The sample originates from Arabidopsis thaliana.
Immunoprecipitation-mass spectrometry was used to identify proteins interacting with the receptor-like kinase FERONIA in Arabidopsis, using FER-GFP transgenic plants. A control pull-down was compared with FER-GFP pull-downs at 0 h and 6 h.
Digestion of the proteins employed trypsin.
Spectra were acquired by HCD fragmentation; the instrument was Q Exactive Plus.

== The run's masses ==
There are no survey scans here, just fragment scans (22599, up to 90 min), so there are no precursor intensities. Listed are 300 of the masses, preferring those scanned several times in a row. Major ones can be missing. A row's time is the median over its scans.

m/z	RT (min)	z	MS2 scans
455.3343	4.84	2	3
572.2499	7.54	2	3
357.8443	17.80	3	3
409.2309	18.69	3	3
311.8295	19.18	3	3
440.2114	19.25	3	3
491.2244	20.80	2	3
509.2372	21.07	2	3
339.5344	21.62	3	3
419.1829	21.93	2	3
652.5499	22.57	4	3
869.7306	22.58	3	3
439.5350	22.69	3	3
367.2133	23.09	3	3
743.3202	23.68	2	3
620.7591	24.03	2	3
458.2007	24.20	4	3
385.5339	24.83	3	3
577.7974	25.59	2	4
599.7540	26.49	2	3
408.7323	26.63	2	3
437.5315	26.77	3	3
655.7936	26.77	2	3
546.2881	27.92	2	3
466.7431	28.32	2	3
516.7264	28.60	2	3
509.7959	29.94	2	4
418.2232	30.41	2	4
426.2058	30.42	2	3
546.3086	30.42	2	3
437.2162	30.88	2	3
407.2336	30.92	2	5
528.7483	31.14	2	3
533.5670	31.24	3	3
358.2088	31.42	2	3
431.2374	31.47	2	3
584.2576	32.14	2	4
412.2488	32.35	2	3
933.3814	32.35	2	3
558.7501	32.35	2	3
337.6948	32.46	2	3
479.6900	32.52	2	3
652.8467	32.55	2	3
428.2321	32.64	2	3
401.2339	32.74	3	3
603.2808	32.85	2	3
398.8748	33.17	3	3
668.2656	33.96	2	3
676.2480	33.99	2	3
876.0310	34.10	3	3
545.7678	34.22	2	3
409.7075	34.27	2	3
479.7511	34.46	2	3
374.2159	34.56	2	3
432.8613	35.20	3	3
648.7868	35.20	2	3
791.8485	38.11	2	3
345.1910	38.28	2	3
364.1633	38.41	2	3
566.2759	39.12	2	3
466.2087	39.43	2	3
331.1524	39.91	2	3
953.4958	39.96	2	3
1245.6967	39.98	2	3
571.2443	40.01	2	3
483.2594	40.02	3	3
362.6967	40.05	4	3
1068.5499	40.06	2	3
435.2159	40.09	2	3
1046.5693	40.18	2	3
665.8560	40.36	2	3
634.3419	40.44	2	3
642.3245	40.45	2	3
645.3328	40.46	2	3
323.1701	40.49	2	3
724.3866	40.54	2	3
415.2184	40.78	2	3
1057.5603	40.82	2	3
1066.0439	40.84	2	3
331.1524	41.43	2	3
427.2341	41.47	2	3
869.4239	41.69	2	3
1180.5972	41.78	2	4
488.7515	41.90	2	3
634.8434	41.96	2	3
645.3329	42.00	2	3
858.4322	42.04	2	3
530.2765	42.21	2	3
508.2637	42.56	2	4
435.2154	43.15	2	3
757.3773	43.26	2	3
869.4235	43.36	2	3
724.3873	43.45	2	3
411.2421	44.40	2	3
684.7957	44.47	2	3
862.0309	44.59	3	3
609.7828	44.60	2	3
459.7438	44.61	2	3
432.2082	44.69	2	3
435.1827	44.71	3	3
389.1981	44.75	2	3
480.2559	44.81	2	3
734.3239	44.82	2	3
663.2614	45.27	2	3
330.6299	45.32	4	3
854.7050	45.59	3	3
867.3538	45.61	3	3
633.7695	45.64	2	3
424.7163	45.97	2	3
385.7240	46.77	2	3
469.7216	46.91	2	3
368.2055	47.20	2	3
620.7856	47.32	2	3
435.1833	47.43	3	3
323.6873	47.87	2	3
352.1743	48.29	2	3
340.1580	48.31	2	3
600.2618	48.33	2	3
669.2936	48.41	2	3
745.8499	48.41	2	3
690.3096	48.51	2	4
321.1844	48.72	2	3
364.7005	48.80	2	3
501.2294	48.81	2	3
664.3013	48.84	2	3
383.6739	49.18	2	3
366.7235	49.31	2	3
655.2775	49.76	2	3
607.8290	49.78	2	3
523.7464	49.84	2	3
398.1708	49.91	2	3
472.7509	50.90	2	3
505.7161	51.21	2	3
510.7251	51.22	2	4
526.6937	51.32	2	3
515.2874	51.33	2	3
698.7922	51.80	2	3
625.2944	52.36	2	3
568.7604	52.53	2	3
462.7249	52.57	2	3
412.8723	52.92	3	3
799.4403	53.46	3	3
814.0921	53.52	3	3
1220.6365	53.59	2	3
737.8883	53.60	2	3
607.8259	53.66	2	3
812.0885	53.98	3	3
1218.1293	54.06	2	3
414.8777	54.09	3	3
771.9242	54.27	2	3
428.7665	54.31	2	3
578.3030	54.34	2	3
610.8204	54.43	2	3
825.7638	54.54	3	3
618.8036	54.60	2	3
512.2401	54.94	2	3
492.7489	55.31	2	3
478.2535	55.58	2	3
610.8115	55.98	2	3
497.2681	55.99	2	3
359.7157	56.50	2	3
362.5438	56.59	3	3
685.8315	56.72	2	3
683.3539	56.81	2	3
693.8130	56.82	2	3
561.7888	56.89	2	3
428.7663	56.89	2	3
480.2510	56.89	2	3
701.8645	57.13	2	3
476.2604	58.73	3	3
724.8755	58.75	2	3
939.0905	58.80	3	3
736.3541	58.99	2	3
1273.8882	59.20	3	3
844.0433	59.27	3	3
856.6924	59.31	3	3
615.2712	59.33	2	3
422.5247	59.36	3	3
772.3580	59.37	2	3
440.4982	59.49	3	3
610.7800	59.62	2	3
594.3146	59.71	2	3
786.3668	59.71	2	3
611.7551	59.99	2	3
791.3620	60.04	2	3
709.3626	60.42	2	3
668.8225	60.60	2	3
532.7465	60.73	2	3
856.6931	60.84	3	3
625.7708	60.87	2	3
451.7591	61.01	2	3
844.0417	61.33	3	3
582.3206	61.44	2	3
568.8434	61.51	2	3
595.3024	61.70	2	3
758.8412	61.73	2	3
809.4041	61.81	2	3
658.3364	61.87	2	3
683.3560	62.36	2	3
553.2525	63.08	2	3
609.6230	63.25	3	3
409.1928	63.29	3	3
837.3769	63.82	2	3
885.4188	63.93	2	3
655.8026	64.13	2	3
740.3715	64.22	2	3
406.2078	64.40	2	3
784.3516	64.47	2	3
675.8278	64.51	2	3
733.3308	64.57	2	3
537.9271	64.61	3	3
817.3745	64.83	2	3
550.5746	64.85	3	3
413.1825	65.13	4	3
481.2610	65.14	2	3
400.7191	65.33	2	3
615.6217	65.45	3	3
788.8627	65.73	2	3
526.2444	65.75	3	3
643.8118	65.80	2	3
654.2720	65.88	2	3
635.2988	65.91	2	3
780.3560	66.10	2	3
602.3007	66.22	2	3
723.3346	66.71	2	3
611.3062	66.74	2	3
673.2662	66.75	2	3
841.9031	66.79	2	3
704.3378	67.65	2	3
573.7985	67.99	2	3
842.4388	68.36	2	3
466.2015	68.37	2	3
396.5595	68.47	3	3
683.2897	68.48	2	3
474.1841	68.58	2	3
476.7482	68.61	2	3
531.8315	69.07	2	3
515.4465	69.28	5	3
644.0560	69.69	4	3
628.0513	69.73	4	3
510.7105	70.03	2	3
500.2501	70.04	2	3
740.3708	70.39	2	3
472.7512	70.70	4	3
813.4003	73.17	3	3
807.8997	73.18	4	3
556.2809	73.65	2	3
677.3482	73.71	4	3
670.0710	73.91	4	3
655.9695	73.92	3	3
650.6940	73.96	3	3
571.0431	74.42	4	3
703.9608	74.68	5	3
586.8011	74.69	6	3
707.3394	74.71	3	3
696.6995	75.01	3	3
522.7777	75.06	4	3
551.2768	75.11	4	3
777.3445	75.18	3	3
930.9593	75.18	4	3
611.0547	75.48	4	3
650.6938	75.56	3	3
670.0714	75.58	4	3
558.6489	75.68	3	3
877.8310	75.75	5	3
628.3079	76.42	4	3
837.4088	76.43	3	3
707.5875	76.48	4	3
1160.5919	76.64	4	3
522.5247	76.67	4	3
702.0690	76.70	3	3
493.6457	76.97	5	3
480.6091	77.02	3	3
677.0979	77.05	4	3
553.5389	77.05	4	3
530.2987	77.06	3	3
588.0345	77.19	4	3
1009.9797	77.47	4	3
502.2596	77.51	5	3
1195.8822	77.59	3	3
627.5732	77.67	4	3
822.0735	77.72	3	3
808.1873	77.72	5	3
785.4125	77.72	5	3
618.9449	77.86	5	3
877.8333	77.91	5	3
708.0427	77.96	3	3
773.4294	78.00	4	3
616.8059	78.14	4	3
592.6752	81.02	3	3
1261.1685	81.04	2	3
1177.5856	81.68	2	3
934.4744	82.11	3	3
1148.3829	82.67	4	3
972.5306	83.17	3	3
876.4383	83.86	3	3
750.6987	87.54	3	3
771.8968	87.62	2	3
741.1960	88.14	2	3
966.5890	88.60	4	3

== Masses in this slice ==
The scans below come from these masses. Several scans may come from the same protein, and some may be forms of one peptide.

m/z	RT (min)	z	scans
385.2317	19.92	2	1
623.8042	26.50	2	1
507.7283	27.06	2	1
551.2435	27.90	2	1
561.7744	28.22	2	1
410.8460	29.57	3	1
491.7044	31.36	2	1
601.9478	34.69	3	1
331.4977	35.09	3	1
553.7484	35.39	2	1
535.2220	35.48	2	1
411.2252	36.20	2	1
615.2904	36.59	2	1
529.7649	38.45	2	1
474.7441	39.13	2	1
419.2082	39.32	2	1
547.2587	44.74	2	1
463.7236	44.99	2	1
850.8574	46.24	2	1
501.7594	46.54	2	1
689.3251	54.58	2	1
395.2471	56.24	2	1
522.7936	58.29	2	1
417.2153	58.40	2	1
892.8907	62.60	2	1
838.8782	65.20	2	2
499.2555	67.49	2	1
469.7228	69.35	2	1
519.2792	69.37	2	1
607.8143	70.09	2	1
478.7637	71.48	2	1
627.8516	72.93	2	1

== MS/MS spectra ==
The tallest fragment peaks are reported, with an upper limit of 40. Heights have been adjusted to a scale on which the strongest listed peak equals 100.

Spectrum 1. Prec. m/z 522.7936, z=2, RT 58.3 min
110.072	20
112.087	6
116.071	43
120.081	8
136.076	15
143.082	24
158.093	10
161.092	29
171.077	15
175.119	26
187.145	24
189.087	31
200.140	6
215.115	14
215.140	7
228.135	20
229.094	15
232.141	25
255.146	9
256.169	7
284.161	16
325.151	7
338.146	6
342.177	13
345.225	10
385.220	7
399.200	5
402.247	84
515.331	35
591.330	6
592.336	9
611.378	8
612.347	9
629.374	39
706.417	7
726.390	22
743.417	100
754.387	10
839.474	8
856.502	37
Interpreted peaks: y(1) +R (175.119) | y(2) +G (232.141) | y(3) +I (345.225) | y(4) +G (402.247) | y(5) +L (515.331) | y(6) +N (629.374) | y(7) +N (743.417) | y(8) +I (856.502) | b(2) +ST (189.087) | y(1)-NH3 (158.093) | y(2)-NH3 (215.115) | y(4)-NH3 (385.220) | y(6)-NH3 (612.347) | y(7)-NH3 (726.390) | y(8)-NH3 (839.474) | b(2)-H2O (171.077) | b(3)-H2O (284.161) | a(2) (161.092) | int TI-CO (187.145) | int IN-CO (200.140) | int TI (215.140) | int IN (228.135) | int NN (229.094) | int INN (342.177) | int NNLG (399.200) | R-NH3 immonium (112.087)
Possible sequences: {"STINNLGIGR": 0.99}
From: 2-Cys peroxiredoxin BAS1, chloroplastic (BAS1, Q96291) (or a close relative)

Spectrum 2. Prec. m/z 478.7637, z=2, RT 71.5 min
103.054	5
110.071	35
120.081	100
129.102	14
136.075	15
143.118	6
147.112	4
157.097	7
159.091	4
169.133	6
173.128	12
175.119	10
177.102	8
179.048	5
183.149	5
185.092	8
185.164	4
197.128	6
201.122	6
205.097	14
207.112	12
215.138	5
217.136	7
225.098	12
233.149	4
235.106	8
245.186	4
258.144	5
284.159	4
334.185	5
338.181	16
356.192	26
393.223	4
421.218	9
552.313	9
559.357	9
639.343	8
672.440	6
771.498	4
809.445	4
Interpreted peaks: y(3) +HSI (356.192) | y(5) +PV (552.313) | y(6) +S (639.343) | y(8) +GI (809.445) | b(2) +FG (205.097) | y(2)-H2O (201.122) | y(3)-H2O (338.181) | a(2) (177.102) | int SP-CO (157.097) | int PV-CO (169.133) | int SP (185.092) | int PV (197.128) | int HS (225.098) | int GIS (258.144) | int SPV (284.159) | int PVH (334.185) | int SPVH (421.218) | H immonium (110.071) | F immonium (120.081)
Possible sequences: {"FGISPVHSI": 0.99}
From: Beta carbonic anhydrase 2, chloroplastic (BCA2, P42737)

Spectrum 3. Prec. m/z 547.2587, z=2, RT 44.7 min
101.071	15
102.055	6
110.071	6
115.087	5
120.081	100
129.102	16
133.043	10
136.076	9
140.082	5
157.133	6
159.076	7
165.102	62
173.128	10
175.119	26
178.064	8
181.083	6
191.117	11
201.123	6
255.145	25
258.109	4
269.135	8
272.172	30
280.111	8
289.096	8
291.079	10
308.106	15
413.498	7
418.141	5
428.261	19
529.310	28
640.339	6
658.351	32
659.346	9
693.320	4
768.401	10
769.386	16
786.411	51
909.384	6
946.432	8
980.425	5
Interpreted peaks: y(1) +R (175.119) | y(2) +P (272.172) | y(4) +GV (428.261) | y(5) +T (529.310) | y(6) +E (658.351) | y(7) +Q (786.411) | y(8) +C[+57.0215] (946.432) | b(2) +FC[+57.0215] (308.106) | y(2)-NH3 (255.145) | y(6)-H2O (640.339) | y(7)-H2O (768.401) | y(7)-NH3 (769.386) | a(2) (280.111) | int TG (159.076) | int QE (258.109) | int C[+57.0215]Q (289.096) | int C[+57.0215]QE (418.141) | Q immonium (101.071) | E immonium (102.055) | F immonium (120.081) | C(cam) immonium (133.043)
Possible sequences: {"FC[+57.0215]QETGVPR": 0.99}
From: Zinc-finger homeodomain protein 1 (ZHD1, Q9FKP8)

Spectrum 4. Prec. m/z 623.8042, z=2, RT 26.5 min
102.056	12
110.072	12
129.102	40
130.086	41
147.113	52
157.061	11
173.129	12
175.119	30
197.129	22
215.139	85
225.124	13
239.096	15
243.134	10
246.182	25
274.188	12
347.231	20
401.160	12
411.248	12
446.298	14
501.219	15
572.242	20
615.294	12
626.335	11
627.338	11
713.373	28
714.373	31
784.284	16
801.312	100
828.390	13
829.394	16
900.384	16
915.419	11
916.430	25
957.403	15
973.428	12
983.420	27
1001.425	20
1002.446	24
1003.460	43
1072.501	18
Interpreted peaks: y(1) +K (147.113) | y(2) +V (246.182) | y(3) +T (347.231) | y(4) +V (446.298) | b(5) (572.242) | b(7) +ND (801.312) | b(7)(2+) (401.160) | b(8) +V (900.384) | b(9) +T (1001.425) | b(9)(2+) (501.219) | y(1)-H2O (129.102) | y(1)-NH3 (130.086) | y(10)-H2O (1072.501) | b(7)-NH3 (784.284) | b(9)-H2O (983.420) | a(9) (973.428) | parent-NH3(2+) (615.294) | E immonium (102.056)
Possible sequences: {"RDNGENDVTVK": 0.99}
From: Probable cinnamyl alcohol dehydrogenase 9 (CAD9, P42734)

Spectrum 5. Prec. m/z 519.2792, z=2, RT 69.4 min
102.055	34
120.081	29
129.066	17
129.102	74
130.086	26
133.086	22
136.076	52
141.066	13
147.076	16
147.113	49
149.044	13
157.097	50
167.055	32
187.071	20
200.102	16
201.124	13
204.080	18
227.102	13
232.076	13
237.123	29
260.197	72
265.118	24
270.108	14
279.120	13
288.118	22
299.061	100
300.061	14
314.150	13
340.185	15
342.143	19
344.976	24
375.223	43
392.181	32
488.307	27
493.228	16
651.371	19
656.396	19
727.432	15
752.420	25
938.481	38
Interpreted peaks: y(1) +K (147.113) | y(2) +L (260.197) | y(3) +D (375.223) | y(4) +L (488.307) | y(5) +Y (651.371) | y(6) +T (752.420) | y(8) +GE (938.481) | b(2) +VG (157.097) | y(1)-NH3 (130.086) | a(2) (129.102) | int GE (187.071) | int TY-CO (237.123) | int TY (265.118) | int GET-H2O (270.108) | int GET (288.118) | int YLD (392.181) | int TYLD (493.228) | E immonium (102.055) | Y immonium (136.076)
Possible sequences: {"VGETYLDLK": 0.99}
From: Large ribosomal subunit protein uL4c (RPL4, O50061)

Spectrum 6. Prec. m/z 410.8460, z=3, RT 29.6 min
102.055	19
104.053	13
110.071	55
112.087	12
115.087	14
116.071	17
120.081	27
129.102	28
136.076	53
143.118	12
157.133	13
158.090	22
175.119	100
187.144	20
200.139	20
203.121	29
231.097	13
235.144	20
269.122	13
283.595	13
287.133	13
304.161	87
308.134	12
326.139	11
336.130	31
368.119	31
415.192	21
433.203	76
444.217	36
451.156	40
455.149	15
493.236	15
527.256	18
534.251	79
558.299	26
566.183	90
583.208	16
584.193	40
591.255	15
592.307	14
Interpreted peaks: y(1) +R (175.119) | y(2) +E (304.161) | y(3) +E (433.203) | y(4) +T (534.251) | b(5) (584.193) | y(1)-NH3 (158.090) | y(2)-NH3 (287.133) | y(3)-H2O (415.192) | b(3)-H2O (336.130) | b(4)-H2O (451.156) | b(5)-H2O (566.183) | b(5)-H2O(2+) (283.595) | a(1) (102.055) | int TE (231.097) | int HDD (368.119) | int SHDD (455.149) | H immonium (110.071) | R-NH3 immonium (112.087)
Possible sequences: {"ESHDDITEER": 0.99}
From: Photosystem I P700 chlorophyll a apoprotein A2 (psaB, P56767)

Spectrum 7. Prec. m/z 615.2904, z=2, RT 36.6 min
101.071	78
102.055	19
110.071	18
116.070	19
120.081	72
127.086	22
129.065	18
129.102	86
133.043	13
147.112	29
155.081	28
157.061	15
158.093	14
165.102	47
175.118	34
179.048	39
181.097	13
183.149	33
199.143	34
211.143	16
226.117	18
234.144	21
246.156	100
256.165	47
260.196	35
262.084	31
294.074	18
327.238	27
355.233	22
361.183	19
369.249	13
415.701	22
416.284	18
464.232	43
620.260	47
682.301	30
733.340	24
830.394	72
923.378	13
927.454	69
Interpreted peaks: y(1) +R (175.118) | y(2) +A (246.156) | y(3) +D (361.183) | y(6) +SGD (620.260) | y(7) +L (733.340) | y(8) +P (830.394) | y(8)(2+) (415.701) | y(9) +P (927.454) | y(9)(2+) (464.232) | y(1)-NH3 (158.093) | b(2)-H2O (157.061) | Q immonium (101.071)
Possible sequences: {"SSQPPLSGDDAR": 0.99}
From: Probable pterin-4-alpha-carbinolamine dehydratase, chloroplastic (ATP1, Q9LU63)

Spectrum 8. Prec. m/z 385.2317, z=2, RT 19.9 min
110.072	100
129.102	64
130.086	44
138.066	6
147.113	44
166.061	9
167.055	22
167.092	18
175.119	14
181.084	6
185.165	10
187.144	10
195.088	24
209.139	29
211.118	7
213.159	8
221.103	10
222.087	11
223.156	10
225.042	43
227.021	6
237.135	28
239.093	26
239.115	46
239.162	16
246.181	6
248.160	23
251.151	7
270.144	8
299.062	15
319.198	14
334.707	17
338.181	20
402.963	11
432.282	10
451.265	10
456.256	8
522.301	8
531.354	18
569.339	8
Interpreted peaks: y(1) +K (147.113) | y(2) +T (248.160) | y(3) +A (319.198) | y(4) +L (432.282) | y(5) +V (531.354) | y(6)(2+) +H (334.707) | b(2) +TH (239.115) | b(3) +V (338.181) | b(4) +L (451.265) | b(5) +A (522.301) | y(1)-H2O (129.102) | y(1)-NH3 (130.086) | b(2)-H2O (221.103) | a(2) (211.118) | int VL-CO (185.165) | int HV-CO (209.139) | int VL (213.159) | int HV (237.135) | H immonium (110.072)
Possible sequences: {"THVLATK": 0.99}
From: S-adenosylmethionine synthase 3 (METK3, Q9SJL8) (or a close relative)

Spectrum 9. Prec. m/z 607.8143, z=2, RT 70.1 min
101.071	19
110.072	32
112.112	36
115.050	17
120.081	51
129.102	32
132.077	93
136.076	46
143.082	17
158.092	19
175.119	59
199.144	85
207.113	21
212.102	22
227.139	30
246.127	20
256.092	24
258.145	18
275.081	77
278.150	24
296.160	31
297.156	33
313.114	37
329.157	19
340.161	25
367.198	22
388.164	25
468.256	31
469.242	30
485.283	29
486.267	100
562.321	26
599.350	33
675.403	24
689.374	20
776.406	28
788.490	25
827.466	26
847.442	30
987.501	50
Interpreted peaks: y(4) (486.267) | y(5) +L (599.350) | y(7) +LD (827.466) | b(2) +NC[+57.0215] (275.081) | b(3) +I (388.164) | y(1)-H2O (129.102) | y(2)-NH3 (258.145) | y(4)-H2O (468.256) | y(4)-NH3 (469.242) | int PNQ (340.161) | Q immonium (101.071)
Possible sequences: {"NC[+57.0215]ILDLPNQK": 0.85, "anything else": 0.15}
From: Leucine-rich repeat (LRR) family protein (AN1_LOCUS4092, A0A654EST8)

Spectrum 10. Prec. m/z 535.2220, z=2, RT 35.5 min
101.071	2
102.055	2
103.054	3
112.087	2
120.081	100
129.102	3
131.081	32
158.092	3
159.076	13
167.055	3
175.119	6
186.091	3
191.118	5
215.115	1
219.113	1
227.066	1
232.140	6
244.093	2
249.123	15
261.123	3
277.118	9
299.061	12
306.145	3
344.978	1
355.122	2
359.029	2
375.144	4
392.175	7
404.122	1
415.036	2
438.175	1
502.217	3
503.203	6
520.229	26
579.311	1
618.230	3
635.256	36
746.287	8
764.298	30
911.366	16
Interpreted peaks: y(1) +R (175.119) | y(2) +G (232.140) | y(3) +C[+57.0215] (392.175) | y(4) +Q (520.229) | y(5) +D (635.256) | y(6) +E (764.298) | y(7) +F (911.366) | b(2) +SA (159.076) | b(3) +F (306.145) | y(1)-NH3 (158.092) | y(2)-NH3 (215.115) | y(3)-NH3 (375.144) | y(4)-H2O (502.217) | y(4)-NH3 (503.203) | y(5)-NH3 (618.230) | y(6)-H2O (746.287) | a(2) (131.081) | int AF-CO (191.118) | int AF (219.113) | int DQ (244.093) | int FE-CO (249.123) | int FE (277.118) | int DQC[+57.0215] (404.122) | Q immonium (101.071) | E immonium (102.055) | R-NH3 immonium (112.087) | F immonium (120.081)
Possible sequences: {"SAFEDQC[+57.0215]GR": 0.99}
From: Beta carbonic anhydrase 2, chloroplastic (BCA2, P42737) (or a close relative)

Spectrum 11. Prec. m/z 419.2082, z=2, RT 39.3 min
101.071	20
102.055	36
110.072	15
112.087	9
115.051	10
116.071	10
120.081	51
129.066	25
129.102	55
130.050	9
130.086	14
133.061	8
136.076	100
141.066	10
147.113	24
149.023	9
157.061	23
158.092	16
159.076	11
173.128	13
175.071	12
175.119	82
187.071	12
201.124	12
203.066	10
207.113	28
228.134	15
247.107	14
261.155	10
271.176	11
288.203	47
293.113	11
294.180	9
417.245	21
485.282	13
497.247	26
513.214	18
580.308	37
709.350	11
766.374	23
Interpreted peaks: y(1) +R (175.119) | y(2) +L (288.203) | y(3) +E (417.245) | y(4) +Y (580.308) | y(5) +E (709.350) | y(6) +G (766.374) | b(2) +AG (129.066) | y(1)-NH3 (158.092) | y(2)-NH3 (271.176) | a(2) (101.071) | int GE-CO (159.076) | int GE (187.071) | int EY (293.113) | E immonium (102.055) | R-NH3 immonium (112.087) | Y immonium (136.076)
Possible sequences: {"AGEYELR": 0.99}
From: AP-1 complex subunit mu-2 (AP1M2, O22715) (or a close relative)

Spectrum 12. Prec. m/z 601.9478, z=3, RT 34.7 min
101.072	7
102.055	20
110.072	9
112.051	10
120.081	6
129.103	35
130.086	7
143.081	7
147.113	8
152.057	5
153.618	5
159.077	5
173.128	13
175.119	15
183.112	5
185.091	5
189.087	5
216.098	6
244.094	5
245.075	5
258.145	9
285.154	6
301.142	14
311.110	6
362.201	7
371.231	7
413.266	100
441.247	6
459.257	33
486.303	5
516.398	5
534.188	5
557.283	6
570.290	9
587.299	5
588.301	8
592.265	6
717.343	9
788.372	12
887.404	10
Interpreted peaks: y(1) +K (147.113) | y(3) +SQ (362.201) | y(4) +P (459.257) | y(5) +E (588.301) | y(6) +E (717.343) | y(7) +A (788.372) | b(3) +KLE (371.231) | b(5) +GE (557.283) | b(8) +ESN (887.404) | y(1)-H2O (129.103) | y(1)-NH3 (130.086) | y(2)-NH3 (258.145) | y(4)-H2O (441.247) | y(5)-H2O (570.290) | Q immonium (101.072) | E immonium (102.055)
Possible sequences: {"KLEGEESNEAEEPSQK": 0.99}
From: UBP1-associated protein 2A (UBA2A, Q9LES2)

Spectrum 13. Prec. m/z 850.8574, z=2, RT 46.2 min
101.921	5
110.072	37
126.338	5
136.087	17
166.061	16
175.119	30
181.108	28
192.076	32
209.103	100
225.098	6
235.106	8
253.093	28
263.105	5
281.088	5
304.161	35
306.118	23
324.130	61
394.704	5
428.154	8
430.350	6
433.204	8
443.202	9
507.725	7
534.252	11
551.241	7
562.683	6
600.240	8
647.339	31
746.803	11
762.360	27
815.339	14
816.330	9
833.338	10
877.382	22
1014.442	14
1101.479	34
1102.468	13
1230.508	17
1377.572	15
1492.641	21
Relative to scan 6, the neutral mass is about 470.18 Da heavier. The peaks in common include that scan's y(1), y(2), y(3) and y(4).
Interpreted peaks: y(1) +R (175.119) | y(2) +E (304.161) | y(3) +E (433.204) | y(4) +T (534.252) | y(5) +I (647.339) | y(6) +D (762.360) | y(7) +D (877.382) | y(8) +H (1014.442) | y(8)(2+) (507.725) | y(9) +S (1101.479) | y(9)(2+) (551.241) | y(10) +E (1230.508) | y(11) +F (1377.572) | y(12) +D (1492.641) | y(12)(2+) (746.803) | y(13)(2+) +H (815.339) | b(2) +AH (209.103) | b(3) +D (324.130) | b(5) +FE (600.240) | b(3)-H2O (306.118) | a(2) (181.108) | int SH (225.098) | int HD (253.093) | H immonium (110.072)
Possible sequences: {"AHDFESHDDITEER": 0.99}
From: Photosystem I P700 chlorophyll a apoprotein A2 (psaB, P56767)

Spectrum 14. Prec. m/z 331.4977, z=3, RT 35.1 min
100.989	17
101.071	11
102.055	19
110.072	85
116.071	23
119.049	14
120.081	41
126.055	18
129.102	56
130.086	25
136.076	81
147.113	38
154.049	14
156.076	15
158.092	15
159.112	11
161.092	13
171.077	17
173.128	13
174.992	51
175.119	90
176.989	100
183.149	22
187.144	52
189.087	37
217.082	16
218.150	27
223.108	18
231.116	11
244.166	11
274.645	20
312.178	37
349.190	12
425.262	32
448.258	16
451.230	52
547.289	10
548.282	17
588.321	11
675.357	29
Interpreted peaks: y(1) +R (175.119) | y(2) +H (312.178) | y(3) +L (425.262) | y(4) +Y (588.321) | y(5) +S (675.357) | b(2) +TS (189.087) | y(1)-NH3 (158.092) | b(2)-H2O (171.077) | a(2) (161.092) | E immonium (102.055) | H immonium (110.072) | Y immonium (136.076)
Possible sequences: {"TSESYLHR": 0.99}
From: DEAD-box ATP-dependent RNA helicase 12 (RH12, Q9M2E0) (or a close relative)

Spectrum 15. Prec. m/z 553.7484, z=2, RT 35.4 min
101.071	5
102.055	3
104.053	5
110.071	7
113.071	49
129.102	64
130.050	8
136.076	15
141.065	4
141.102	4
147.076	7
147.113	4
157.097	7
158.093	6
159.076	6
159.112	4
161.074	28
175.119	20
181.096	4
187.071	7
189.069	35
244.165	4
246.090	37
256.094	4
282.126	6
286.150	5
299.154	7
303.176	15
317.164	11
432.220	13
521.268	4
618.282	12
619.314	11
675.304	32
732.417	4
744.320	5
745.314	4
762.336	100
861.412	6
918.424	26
Interpreted peaks: y(1) +R (175.119) | y(3) +GA (303.176) | y(4) +E (432.220) | y(6) +GE (618.282) | y(7) +G (675.304) | y(8) +S (762.336) | y(10) +GV (918.424) | b(2) +GM (189.069) | b(3) +G (246.090) | y(1)-NH3 (158.093) | y(3)-NH3 (286.150) | y(8)-H2O (744.320) | y(8)-NH3 (745.314) | a(2) (161.074) | int GV-CO (129.102) | int GV (157.097) | int GE-CO (159.076) | int GE (187.071) | E immonium (102.055) | M immonium (104.053)
Possible sequences: {"GMGVSGGEEGAR": 0.99}
From: 6-phosphogluconate dehydrogenase, decarboxylating 2 (PGD2, Q9FWA3) (or a close relative)

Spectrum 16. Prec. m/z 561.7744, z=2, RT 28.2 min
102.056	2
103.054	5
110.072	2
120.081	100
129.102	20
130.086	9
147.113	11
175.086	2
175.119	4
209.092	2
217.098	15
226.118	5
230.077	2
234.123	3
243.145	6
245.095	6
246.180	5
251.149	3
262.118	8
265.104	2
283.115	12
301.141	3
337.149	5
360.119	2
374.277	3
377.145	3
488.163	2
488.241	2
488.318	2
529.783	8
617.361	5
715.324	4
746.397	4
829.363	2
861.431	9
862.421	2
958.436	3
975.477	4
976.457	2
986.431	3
Interpreted peaks: y(1) +K (147.113) | y(2) +V (246.180) | y(3) +K (374.277) | y(4) +N (488.318) | y(5) +E (617.361) | y(6) +E (746.397) | y(7) +D (861.431) | y(8) +N (975.477) | y(8)(2+) (488.241) | b(2) +FN (262.118) | b(3) +D (377.145) | y(1)-H2O (129.102) | y(1)-NH3 (130.086) | b(2)-NH3 (245.095) | b(3)-NH3 (360.119) | a(2) (234.123) | int ND (230.077) | int NK (243.145) | int NDEE (488.163) | E immonium (102.056) | F immonium (120.081)
Possible sequences: {"FNDEENKVK": 0.99}
From: Eukaryotic translation initiation factor 3 subunit G (EIF3G1, F4J6A1)

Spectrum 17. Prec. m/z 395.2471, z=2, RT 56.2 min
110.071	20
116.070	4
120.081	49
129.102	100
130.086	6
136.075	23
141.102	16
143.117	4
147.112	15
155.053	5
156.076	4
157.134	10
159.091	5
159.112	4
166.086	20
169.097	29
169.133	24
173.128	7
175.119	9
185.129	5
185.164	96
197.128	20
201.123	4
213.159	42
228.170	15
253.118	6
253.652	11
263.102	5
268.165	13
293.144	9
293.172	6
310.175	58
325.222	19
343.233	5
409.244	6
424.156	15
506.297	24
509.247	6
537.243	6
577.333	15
Interpreted peaks: y(2) +KY (310.175) | y(3) +V (409.244) | y(4) +P (506.297) | y(4)(2+) (253.652) | y(5) +A (577.333) | b(2) +VL (213.159) | a(2) (185.164) | int APV (268.165) | int PVK (325.222) | Y immonium (136.075)
Possible sequences: {"VLAPVKY": 0.90}
From: Large ribosomal subunit protein uL13z (RPL13AA, Q9SFU1) (or a close relative)

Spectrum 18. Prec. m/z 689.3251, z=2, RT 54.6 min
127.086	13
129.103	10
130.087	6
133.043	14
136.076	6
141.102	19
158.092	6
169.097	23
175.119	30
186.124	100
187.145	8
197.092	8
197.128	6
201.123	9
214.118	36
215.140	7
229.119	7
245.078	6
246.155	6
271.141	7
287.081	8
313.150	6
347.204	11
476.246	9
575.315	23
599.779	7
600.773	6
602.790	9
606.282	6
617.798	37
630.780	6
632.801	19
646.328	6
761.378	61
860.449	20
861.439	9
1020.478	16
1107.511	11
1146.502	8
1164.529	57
Interpreted peaks: y(1) +R (175.119) | y(2) +A (246.155) | y(3) +T (347.204) | y(4) +E (476.246) | y(5) +V (575.315) | y(7) +GE (761.378) | y(8) +V (860.449) | y(9) +C[+57.0215] (1020.478) | y(10) +S (1107.511) | y(11) +G (1164.529) | b(2) +NV (214.118) | b(3) +G (271.141) | y(1)-NH3 (158.092) | b(2)-NH3 (197.092) | a(2) (186.124) | int EV-CO (201.123) | int EV (229.119) | C(cam) immonium (133.043)
Possible sequences: {"NVGSC[+57.0215]VGEVETAR": 0.99}
From: Glutamyl-tRNA reductase 1, chloroplastic (HEMA1, P42804)

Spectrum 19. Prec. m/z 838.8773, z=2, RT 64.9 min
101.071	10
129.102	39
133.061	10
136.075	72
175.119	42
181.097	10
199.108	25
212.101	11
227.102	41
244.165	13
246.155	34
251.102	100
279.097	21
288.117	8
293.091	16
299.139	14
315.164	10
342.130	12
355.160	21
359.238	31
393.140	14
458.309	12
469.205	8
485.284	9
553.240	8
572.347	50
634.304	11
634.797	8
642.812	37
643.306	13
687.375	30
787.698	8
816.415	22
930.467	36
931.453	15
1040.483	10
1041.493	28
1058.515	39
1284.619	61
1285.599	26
Interpreted peaks: y(1) +R (175.119) | y(2) +A (246.155) | y(3) +L (359.238) | y(4) +V (458.309) | y(5) +N (572.347) | y(6) +D (687.375) | y(7) +E (816.415) | y(8) +N (930.467) | y(9) +Q (1058.515) | y(11) +PE (1284.619) | y(11)(2+) (642.812) | b(2) +DY (279.097) | b(3) +N (393.140) | y(9)-NH3 (1041.493) | y(11)-NH3(2+) (634.304) | a(2) (251.102) | int PE-CO (199.108) | int NP (212.101) | int PE (227.102) | int PEQ (355.160) | int NPEQ (469.205) | Q immonium (101.071) | Y immonium (136.075)
Possible sequences: {"DYNPEQNEDNVLAR": 0.99}
From: Photosystem I P700 chlorophyll a apoprotein A2 (psaB, P56767)

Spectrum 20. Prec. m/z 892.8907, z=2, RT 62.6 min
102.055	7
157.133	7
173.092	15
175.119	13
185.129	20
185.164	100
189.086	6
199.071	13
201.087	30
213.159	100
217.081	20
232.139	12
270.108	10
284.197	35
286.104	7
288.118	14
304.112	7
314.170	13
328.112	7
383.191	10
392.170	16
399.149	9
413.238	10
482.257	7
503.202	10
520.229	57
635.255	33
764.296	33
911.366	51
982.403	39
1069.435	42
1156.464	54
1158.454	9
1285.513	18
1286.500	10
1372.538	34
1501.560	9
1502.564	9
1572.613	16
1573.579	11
Compared with scan 10, this peptide measures about 715.34 Da heavier. Recurring here: scan 10's y(1), y(2), y(3), y(4), y(5), y(6) and y(7).
Interpreted peaks: y(1) +R (175.119) | y(2) +G (232.139) | y(3) +C[+57.0215] (392.170) | y(4) +Q (520.229) | y(5) +D (635.255) | y(6) +E (764.296) | y(7) +F (911.366) | y(8) +A (982.403) | y(9) +S (1069.435) | y(10) +S (1156.464) | y(11) +E (1285.513) | y(12) +S (1372.538) | y(14) +AE (1572.613) | b(2) +VL (213.159) | b(3) +A (284.197) | b(4) +E (413.238) | y(4)-NH3 (503.202) | b(5)-H2O (482.257) | a(2) (185.164) | int LA-CO (157.133) | int AE-CO (173.092) | int LA (185.129) | int ES-CO (189.086) | int ES-H2O (199.071) | int AE (201.087) | int ES (217.081) | int AES-H2O (270.108) | int SES-H2O (286.104) | int AES (288.118) | int SES (304.112) | int LAE (314.170) | E immonium (102.055)
Possible sequences: {"VLAESESSAFEDQC[+57.0215]GR": 0.99}
From: Beta carbonic anhydrase 2, chloroplastic (BCA2, P42737)

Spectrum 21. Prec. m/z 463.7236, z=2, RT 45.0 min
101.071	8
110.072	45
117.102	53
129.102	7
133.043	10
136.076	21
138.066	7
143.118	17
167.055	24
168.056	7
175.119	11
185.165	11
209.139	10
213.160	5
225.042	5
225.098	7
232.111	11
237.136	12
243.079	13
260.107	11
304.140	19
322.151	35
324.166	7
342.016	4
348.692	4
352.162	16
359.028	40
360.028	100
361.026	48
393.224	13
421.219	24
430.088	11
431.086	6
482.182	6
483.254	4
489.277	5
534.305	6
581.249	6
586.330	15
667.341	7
Interpreted peaks: y(4) (483.254) | y(6) +PS (667.341) | b(2) +VC[+57.0215] (260.107) | b(5) +PSH (581.249) | a(2) (232.111) | H immonium (110.072) | C(cam) immonium (133.043)
Possible sequences: {"VC[+57.0215]PSHVLD": 0.40, "anything else": 0.60}
From: Beta carbonic anhydrase 2, chloroplastic (BCA2, P42737) (or a close relative), if the peptide is right

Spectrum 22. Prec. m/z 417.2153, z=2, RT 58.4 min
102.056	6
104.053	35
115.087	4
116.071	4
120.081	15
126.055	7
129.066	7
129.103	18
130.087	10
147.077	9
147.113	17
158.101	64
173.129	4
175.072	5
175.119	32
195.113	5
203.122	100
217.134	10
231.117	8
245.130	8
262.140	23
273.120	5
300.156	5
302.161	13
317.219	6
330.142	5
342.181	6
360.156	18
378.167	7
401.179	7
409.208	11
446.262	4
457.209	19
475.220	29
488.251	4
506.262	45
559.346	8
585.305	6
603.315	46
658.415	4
Interpreted peaks: y(1) +K (147.113) | y(2) +D (262.140) | y(3) +F (409.208) | y(4) +P (506.262) | y(5) +P (603.315) | y(5)(2+) (302.161) | b(2) +MV (231.117) | y(1)-H2O (129.103) | y(1)-NH3 (130.087) | y(4)-H2O (488.251) | y(5)-H2O (585.305) | a(2) (203.122) | int PP (195.113) | int PF-CO (217.134) | int PF (245.130) | int PPF (342.181) | int PFD (360.156) | int PPFD (457.209) | M immonium (104.053) | F immonium (120.081)
Possible sequences: {"MVPPFDK": 0.99}
From: Beta carbonic anhydrase 2, chloroplastic (BCA2, P42737) (or a close relative)

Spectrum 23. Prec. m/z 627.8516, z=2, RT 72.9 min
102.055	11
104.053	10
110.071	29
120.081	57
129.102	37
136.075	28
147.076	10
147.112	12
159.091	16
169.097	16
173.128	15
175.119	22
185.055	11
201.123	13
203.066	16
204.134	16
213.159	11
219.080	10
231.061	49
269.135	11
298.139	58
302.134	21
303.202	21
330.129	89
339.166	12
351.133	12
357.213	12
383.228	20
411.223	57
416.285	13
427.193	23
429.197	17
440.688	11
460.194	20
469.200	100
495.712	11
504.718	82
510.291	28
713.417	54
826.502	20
Interpreted peaks: y(1) +K (147.112) | y(2) +G (204.134) | y(3) +V (303.202) | y(4) +I (416.285) | y(7) +PAE (713.417) | y(7)(2+) (357.213) | y(8) +L (826.502) | b(2) +DD (231.061) | b(3) +V (330.129) | b(4) +V (429.197) | y(1)-H2O (129.102) | a(2) (203.066) | a(3) (302.134) | int PAE (298.139) | int LPAE (411.223) | int PAEIV (510.291) | E immonium (102.055)
Possible sequences: {"DDVVLPAEIVGK": 0.99}
From: Small ribosomal subunit protein eS7z (RPS7A, Q9C514)

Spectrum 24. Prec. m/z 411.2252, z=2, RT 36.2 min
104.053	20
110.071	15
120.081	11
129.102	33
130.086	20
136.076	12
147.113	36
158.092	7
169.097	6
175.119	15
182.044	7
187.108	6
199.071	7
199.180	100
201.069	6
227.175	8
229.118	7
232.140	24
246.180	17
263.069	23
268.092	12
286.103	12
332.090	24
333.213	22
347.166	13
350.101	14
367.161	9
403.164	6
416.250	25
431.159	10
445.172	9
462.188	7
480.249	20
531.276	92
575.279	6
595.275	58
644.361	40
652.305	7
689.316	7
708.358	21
Interpreted peaks: y(1) +K (147.113) | y(2) +V (246.180) | y(3) +S (333.213) | y(4) +M[+15.9949] (480.249) | y(5) +D (595.275) | y(6) +I (708.358) | b(2) +LI (227.175) | y(1)-H2O (129.102) | y(1)-NH3 (130.086) | y(4)-CH4SO (416.250) | y(5)-CH4SO (531.276) | y(6)-CH4SO (644.361) | a(2) (199.180) | int SV-H2O (169.097) | int SV (187.108) | int ID (229.118) | int DM[+15.9949] (263.069) | int DM[+15.9949]S-H2O (332.090) | int DM[+15.9949]S (350.101) | M immonium (104.053)
Possible sequences: {"LIDM[+15.9949]SVK": 0.99}
From: ATP synthase subunit delta, chloroplastic (ATPD, Q9SSS9)

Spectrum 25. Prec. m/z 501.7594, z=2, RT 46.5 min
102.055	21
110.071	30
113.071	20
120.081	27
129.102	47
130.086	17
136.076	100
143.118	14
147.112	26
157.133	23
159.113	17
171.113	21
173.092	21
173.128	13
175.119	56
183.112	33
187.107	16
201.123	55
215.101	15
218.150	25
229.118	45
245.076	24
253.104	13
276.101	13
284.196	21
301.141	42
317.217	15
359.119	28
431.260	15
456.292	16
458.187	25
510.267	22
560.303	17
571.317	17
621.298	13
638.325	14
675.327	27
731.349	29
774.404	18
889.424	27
Interpreted peaks: y(1) +K (147.112) | y(2) +A (218.150) | y(3) +V (317.217) | y(4) +N (431.260) | y(5) +E (560.303) | y(6) +D (675.327) | y(7) +V (774.404) | y(8) +D (889.424) | b(2) +ID (229.118) | y(1)-H2O (129.102) | y(1)-NH3 (130.086) | a(2) (201.123) | int DEN (359.119) | int VDEN (458.187) | E immonium (102.055)
Possible sequences: {"IDVDENVAK": 0.99}
From: Large ribosomal subunit protein uL4c (RPL4, O50061)

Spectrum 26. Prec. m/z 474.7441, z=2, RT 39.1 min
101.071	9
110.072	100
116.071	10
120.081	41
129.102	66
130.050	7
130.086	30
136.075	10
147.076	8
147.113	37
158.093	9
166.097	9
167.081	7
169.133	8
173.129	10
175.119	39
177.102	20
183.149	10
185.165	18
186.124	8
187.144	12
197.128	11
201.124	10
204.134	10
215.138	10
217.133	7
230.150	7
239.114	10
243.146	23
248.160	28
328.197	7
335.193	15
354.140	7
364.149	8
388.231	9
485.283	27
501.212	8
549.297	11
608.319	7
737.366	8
Interpreted peaks: y(1) +K (147.113) | y(2) +T (248.160) | y(3) +S (335.193) | b(2) +HT (239.114) | b(3) +D (354.140) | b(4) +F (501.212) | y(1)-H2O (129.102) | y(1)-NH3 (130.086) | y(2)-H2O (230.150) | int LS-CO (173.129) | int LS (201.124) | int TDF (364.149) | H immonium (110.072) | F immonium (120.081)
Possible sequences: {"HTDFLSTK": 0.99}
From: Small ribosomal subunit protein uS5y/uS5u/uS5v (RPS2B, Q93VB8) (or a close relative)

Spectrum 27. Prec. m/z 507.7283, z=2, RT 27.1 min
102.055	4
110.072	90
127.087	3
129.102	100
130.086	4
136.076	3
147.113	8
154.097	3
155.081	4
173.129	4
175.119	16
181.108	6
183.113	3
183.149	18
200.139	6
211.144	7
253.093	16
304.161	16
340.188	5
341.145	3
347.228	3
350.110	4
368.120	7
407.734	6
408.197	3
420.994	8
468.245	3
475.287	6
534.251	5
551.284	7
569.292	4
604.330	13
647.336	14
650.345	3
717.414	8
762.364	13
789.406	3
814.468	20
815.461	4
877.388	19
Compared with scan 6, this peptide measures about 216.07 Da lighter. The peaks in common include that scan's y(1), y(2) and y(4). Moved by the same mass: that scan's b(5) to 368.120 (b(3) here).
Interpreted peaks: y(1) +R (175.119) | y(2) +E (304.161) | y(4) +TE (534.251) | y(5) +I (647.336) | y(6) +D (762.364) | y(7) +D (877.388) | b(2) +HD (253.093) | b(3) +D (368.120) | b(3)-H2O (350.110) | E immonium (102.055) | H immonium (110.072)
Possible sequences: {"HDDITEER": 0.99}
From: Photosystem I P700 chlorophyll a apoprotein A2 (psaB, P56767)

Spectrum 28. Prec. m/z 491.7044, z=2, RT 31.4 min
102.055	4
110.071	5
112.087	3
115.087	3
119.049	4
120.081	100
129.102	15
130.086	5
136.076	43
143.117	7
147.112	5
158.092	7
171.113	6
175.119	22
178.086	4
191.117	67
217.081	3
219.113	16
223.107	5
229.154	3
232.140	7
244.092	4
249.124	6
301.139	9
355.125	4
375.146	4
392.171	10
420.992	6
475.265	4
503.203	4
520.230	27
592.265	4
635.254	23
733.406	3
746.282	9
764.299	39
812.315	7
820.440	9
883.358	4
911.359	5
Relative to scan 10, this peptide measures about 87.04 Da lighter. Shared peaks include scan 10's y(1), y(2), y(3), y(4), y(5), y(6) and y(7). Moved by the same mass: that scan's b(3) to 219.113 (b(2) here).
Interpreted peaks: y(1) +R (175.119) | y(2) +G (232.140) | y(3) +C[+57.0215] (392.171) | y(4) +Q (520.230) | y(5) +D (635.254) | y(6) +E (764.299) | y(7) +F (911.359) | b(2) +AF (219.113) | y(1)-NH3 (158.092) | y(3)-NH3 (375.146) | y(4)-NH3 (503.203) | y(6)-H2O (746.282) | a(2) (191.117) | int DQ (244.092) | E immonium (102.055) | R-NH3 immonium (112.087) | F immonium (120.081)
Possible sequences: {"AFEDQC[+57.0215]GR": 0.99}
From: Beta carbonic anhydrase 2, chloroplastic (BCA2, P42737) (or a close relative)

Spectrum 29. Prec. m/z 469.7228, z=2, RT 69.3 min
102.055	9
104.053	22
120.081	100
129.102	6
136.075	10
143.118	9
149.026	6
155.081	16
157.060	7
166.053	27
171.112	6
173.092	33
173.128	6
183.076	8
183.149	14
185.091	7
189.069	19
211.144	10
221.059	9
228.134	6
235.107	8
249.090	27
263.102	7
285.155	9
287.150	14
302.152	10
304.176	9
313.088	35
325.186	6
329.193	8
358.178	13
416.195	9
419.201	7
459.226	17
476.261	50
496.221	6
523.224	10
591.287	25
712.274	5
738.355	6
Interpreted peaks: y(2) +PG (173.092) | y(3) +R (329.193) | y(4) +F (476.261) | y(5) +D (591.287) | y(6) +F (738.355) | y(2)-H2O (155.081) | b(2)-H2O (183.076) | a(1) (102.055) | int FD-CO (235.107) | int FD (263.102) | int FR (304.176) | int DFR (419.201) | F immonium (120.081)
Possible sequences: {"EAFDFRPG": 0.99}
From: S-adenosylmethionine synthase 3 (METK3, Q9SJL8)

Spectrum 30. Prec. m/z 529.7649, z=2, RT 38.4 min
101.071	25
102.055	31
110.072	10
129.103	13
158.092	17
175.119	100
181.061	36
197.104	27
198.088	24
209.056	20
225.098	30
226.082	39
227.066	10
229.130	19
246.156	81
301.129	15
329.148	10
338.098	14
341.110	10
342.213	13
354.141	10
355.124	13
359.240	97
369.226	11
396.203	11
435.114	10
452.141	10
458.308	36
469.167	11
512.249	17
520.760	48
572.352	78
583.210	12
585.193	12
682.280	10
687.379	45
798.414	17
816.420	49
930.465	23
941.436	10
Against scan 19, the neutral mass is about 618.22 Da lighter. Recurring here: scan 19's y(1), y(2), y(3), y(4), y(5), y(6), y(7) and y(8).
Interpreted peaks: y(1) +R (175.119) | y(2) +A (246.156) | y(3) +L (359.240) | y(4) +V (458.308) | y(5) +N (572.352) | y(6) +D (687.379) | y(7) +E (816.420) | y(8) +N (930.465) | y(1)-NH3 (158.092) | y(2)-NH3 (229.130) | y(3)-NH3 (342.213) | y(7)-H2O (798.414) | b(2)-H2O (225.098) | b(2)-NH3 (226.082) | b(3)-H2O (354.141) | b(3)-NH3 (355.124) | b(4)-H2O (469.167) | b(5)-H2O (583.210) | b(6)-H2O (682.280) | a(1) (101.071) | parent-H2O(2+) (520.760) | int DNV (329.148) | E immonium (102.055)
Possible sequences: {"QNEDNVLAR": 0.99}
From: Photosystem I P700 chlorophyll a apoprotein A2 (psaB, P56767)

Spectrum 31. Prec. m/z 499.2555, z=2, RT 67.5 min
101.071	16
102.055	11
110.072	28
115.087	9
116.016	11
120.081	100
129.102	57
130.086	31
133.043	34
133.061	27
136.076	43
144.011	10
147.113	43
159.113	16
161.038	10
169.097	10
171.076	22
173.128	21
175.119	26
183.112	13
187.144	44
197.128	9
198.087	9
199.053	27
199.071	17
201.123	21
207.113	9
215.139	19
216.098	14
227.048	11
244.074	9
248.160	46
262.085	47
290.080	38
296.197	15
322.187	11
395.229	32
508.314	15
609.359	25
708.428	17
Interpreted peaks: y(1) +K (147.113) | y(2) +T (248.160) | y(3) +F (395.229) | y(4) +L (508.314) | y(5) +T (609.359) | y(6) +V (708.428) | b(2) +C[+57.0215]E (290.080) | y(1)-H2O (129.102) | y(1)-NH3 (130.086) | a(1) (133.043) | a(2) (262.085) | int VT-CO (173.128) | int VT-H2O (183.112) | int TL-CO (187.144) | int TL-H2O (197.128) | int VT (201.123) | int TL (215.139) | E immonium (102.055) | F immonium (120.081)
Possible sequences: {"C[+57.0215]EVTLFTK": 0.99}
From: Similarity to ribosomal protein 30S subunit (Q9FLV3)

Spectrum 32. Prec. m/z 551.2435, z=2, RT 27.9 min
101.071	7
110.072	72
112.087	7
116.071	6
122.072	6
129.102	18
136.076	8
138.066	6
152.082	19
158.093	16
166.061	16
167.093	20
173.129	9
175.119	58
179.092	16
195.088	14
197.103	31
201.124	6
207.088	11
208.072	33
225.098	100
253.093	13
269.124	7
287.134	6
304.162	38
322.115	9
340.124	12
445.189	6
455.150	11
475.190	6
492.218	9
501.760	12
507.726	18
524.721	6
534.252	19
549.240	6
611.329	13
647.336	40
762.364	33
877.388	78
Compared with scan 27, the neutral mass is about 87.03 Da heavier. The peaks in common include scan 27's y(1), y(2), y(4), y(5), y(6) and y(7). Shifted by that mass: scan 27's b(2) to 340.124 (b(3) here), b(3) to 455.150 (b(4) here).
Interpreted peaks: y(1) +R (175.119) | y(2) +E (304.162) | y(4) +TE (534.252) | y(5) +I (647.336) | y(6) +D (762.364) | y(7) +D (877.388) | y(8)(2+) +H (507.726) | b(2) +SH (225.098) | b(3) +D (340.124) | b(4) +D (455.150) | y(1)-NH3 (158.093) | y(2)-NH3 (287.134) | b(2)-H2O (207.088) | b(3)-H2O (322.115) | a(2) (197.103) | int HD (253.093) | int DDIT (445.189) | H immonium (110.072) | R-NH3 immonium (112.087)
Possible sequences: {"SHDDITEER": 0.99}
From: Photosystem I P700 chlorophyll a apoprotein A2 (psaB, P56767)

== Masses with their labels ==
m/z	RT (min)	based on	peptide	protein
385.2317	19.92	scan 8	THVLATK	METK3 (or a close relative)
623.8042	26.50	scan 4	RDNGENDVTVK	CAD9
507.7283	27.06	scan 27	HDDITEER	psaB
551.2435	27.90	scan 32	SHDDITEER	psaB
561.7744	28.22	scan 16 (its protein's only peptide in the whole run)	FNDEENKVK	EIF3G1 (rests on one peptide)
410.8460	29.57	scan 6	ESHDDITEER	psaB
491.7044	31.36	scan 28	AFEDQC[+57.0215]GR	BCA2 (or a close relative)
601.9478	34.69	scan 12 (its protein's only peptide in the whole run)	KLEGEESNEAEEPSQK	UBA2A (rests on one peptide)
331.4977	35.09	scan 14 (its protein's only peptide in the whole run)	TSESYLHR	RH12 (or a close relative) (rests on one peptide)
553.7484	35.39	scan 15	GMGVSGGEEGAR	PGD2 (or a close relative)
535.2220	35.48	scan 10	SAFEDQC[+57.0215]GR	BCA2 (or a close relative)
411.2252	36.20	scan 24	LIDM[+15.9949]SVK	ATPD
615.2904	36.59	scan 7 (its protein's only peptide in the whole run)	SSQPPLSGDDAR	ATP1 (rests on one peptide)
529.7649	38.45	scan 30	QNEDNVLAR	psaB
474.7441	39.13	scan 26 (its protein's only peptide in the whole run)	HTDFLSTK	RPS2B (or a close relative) (rests on one peptide)
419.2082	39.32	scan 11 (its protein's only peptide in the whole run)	AGEYELR	AP1M2 (or a close relative) (rests on one peptide)
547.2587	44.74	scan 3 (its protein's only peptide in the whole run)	FC[+57.0215]QETGVPR	ZHD1 (rests on one peptide)
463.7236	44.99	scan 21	VC[+57.0215]PSHVLD (only a guess)	BCA2 (or a close relative), if the peptide is right
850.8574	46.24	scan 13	AHDFESHDDITEER	psaB
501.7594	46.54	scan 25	IDVDENVAK	RPL4
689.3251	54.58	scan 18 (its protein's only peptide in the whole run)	NVGSC[+57.0215]VGEVETAR	HEMA1 (rests on one peptide)
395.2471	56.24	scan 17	VLAPVKY	RPL13AA (or a close relative)
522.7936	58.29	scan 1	STINNLGIGR	BAS1 (or a close relative)
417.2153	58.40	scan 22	MVPPFDK	BCA2 (or a close relative)
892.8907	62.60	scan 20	VLAESESSAFEDQC[+57.0215]GR	BCA2
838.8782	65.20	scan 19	DYNPEQNEDNVLAR	psaB
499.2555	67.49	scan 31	C[+57.0215]EVTLFTK	Similarity to ribosomal protein 30S subunit (Q9FLV3)
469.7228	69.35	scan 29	EAFDFRPG	METK3
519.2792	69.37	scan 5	VGETYLDLK	RPL4
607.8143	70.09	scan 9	NC[+57.0215]ILDLPNQK	Leucine-rich repeat (LRR) family protein (A0A654EST8)
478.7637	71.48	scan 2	FGISPVHSI	BCA2
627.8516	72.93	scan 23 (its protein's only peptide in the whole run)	DDVVLPAEIVGK	RPS7A (rests on one peptide)

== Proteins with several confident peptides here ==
- Scans 2, 10, 20, 22 and 28: 5 peptides of Beta carbonic anhydrase 2, chloroplastic (BCA2, P42737). These scans cover residues 189-195, 259-274 and 323-331 of its 331 residues. 3 of the peptides could also come from a close relative. Scan 21 may belong here too.
- Scans 5 and 25: 2 peptides of Large ribosomal subunit protein uL4c (RPL4, O50061). These scans cover residues 64-72 and 212-220 of its 282 residues.
- Scans 6, 13, 19, 27, 30 and 32: 6 peptides of Photosystem I P700 chlorophyll a apoprotein A2 (psaB, P56767). These scans cover residues 28-41 and 397-410 of its 734 residues.
- Scans 8 and 29: 2 peptides of S-adenosylmethionine synthase 3 (METK3, Q9SJL8). These scans cover residues 141-147 and 339-346 of its 390 residues. 1 of the peptides could also come from a close relative.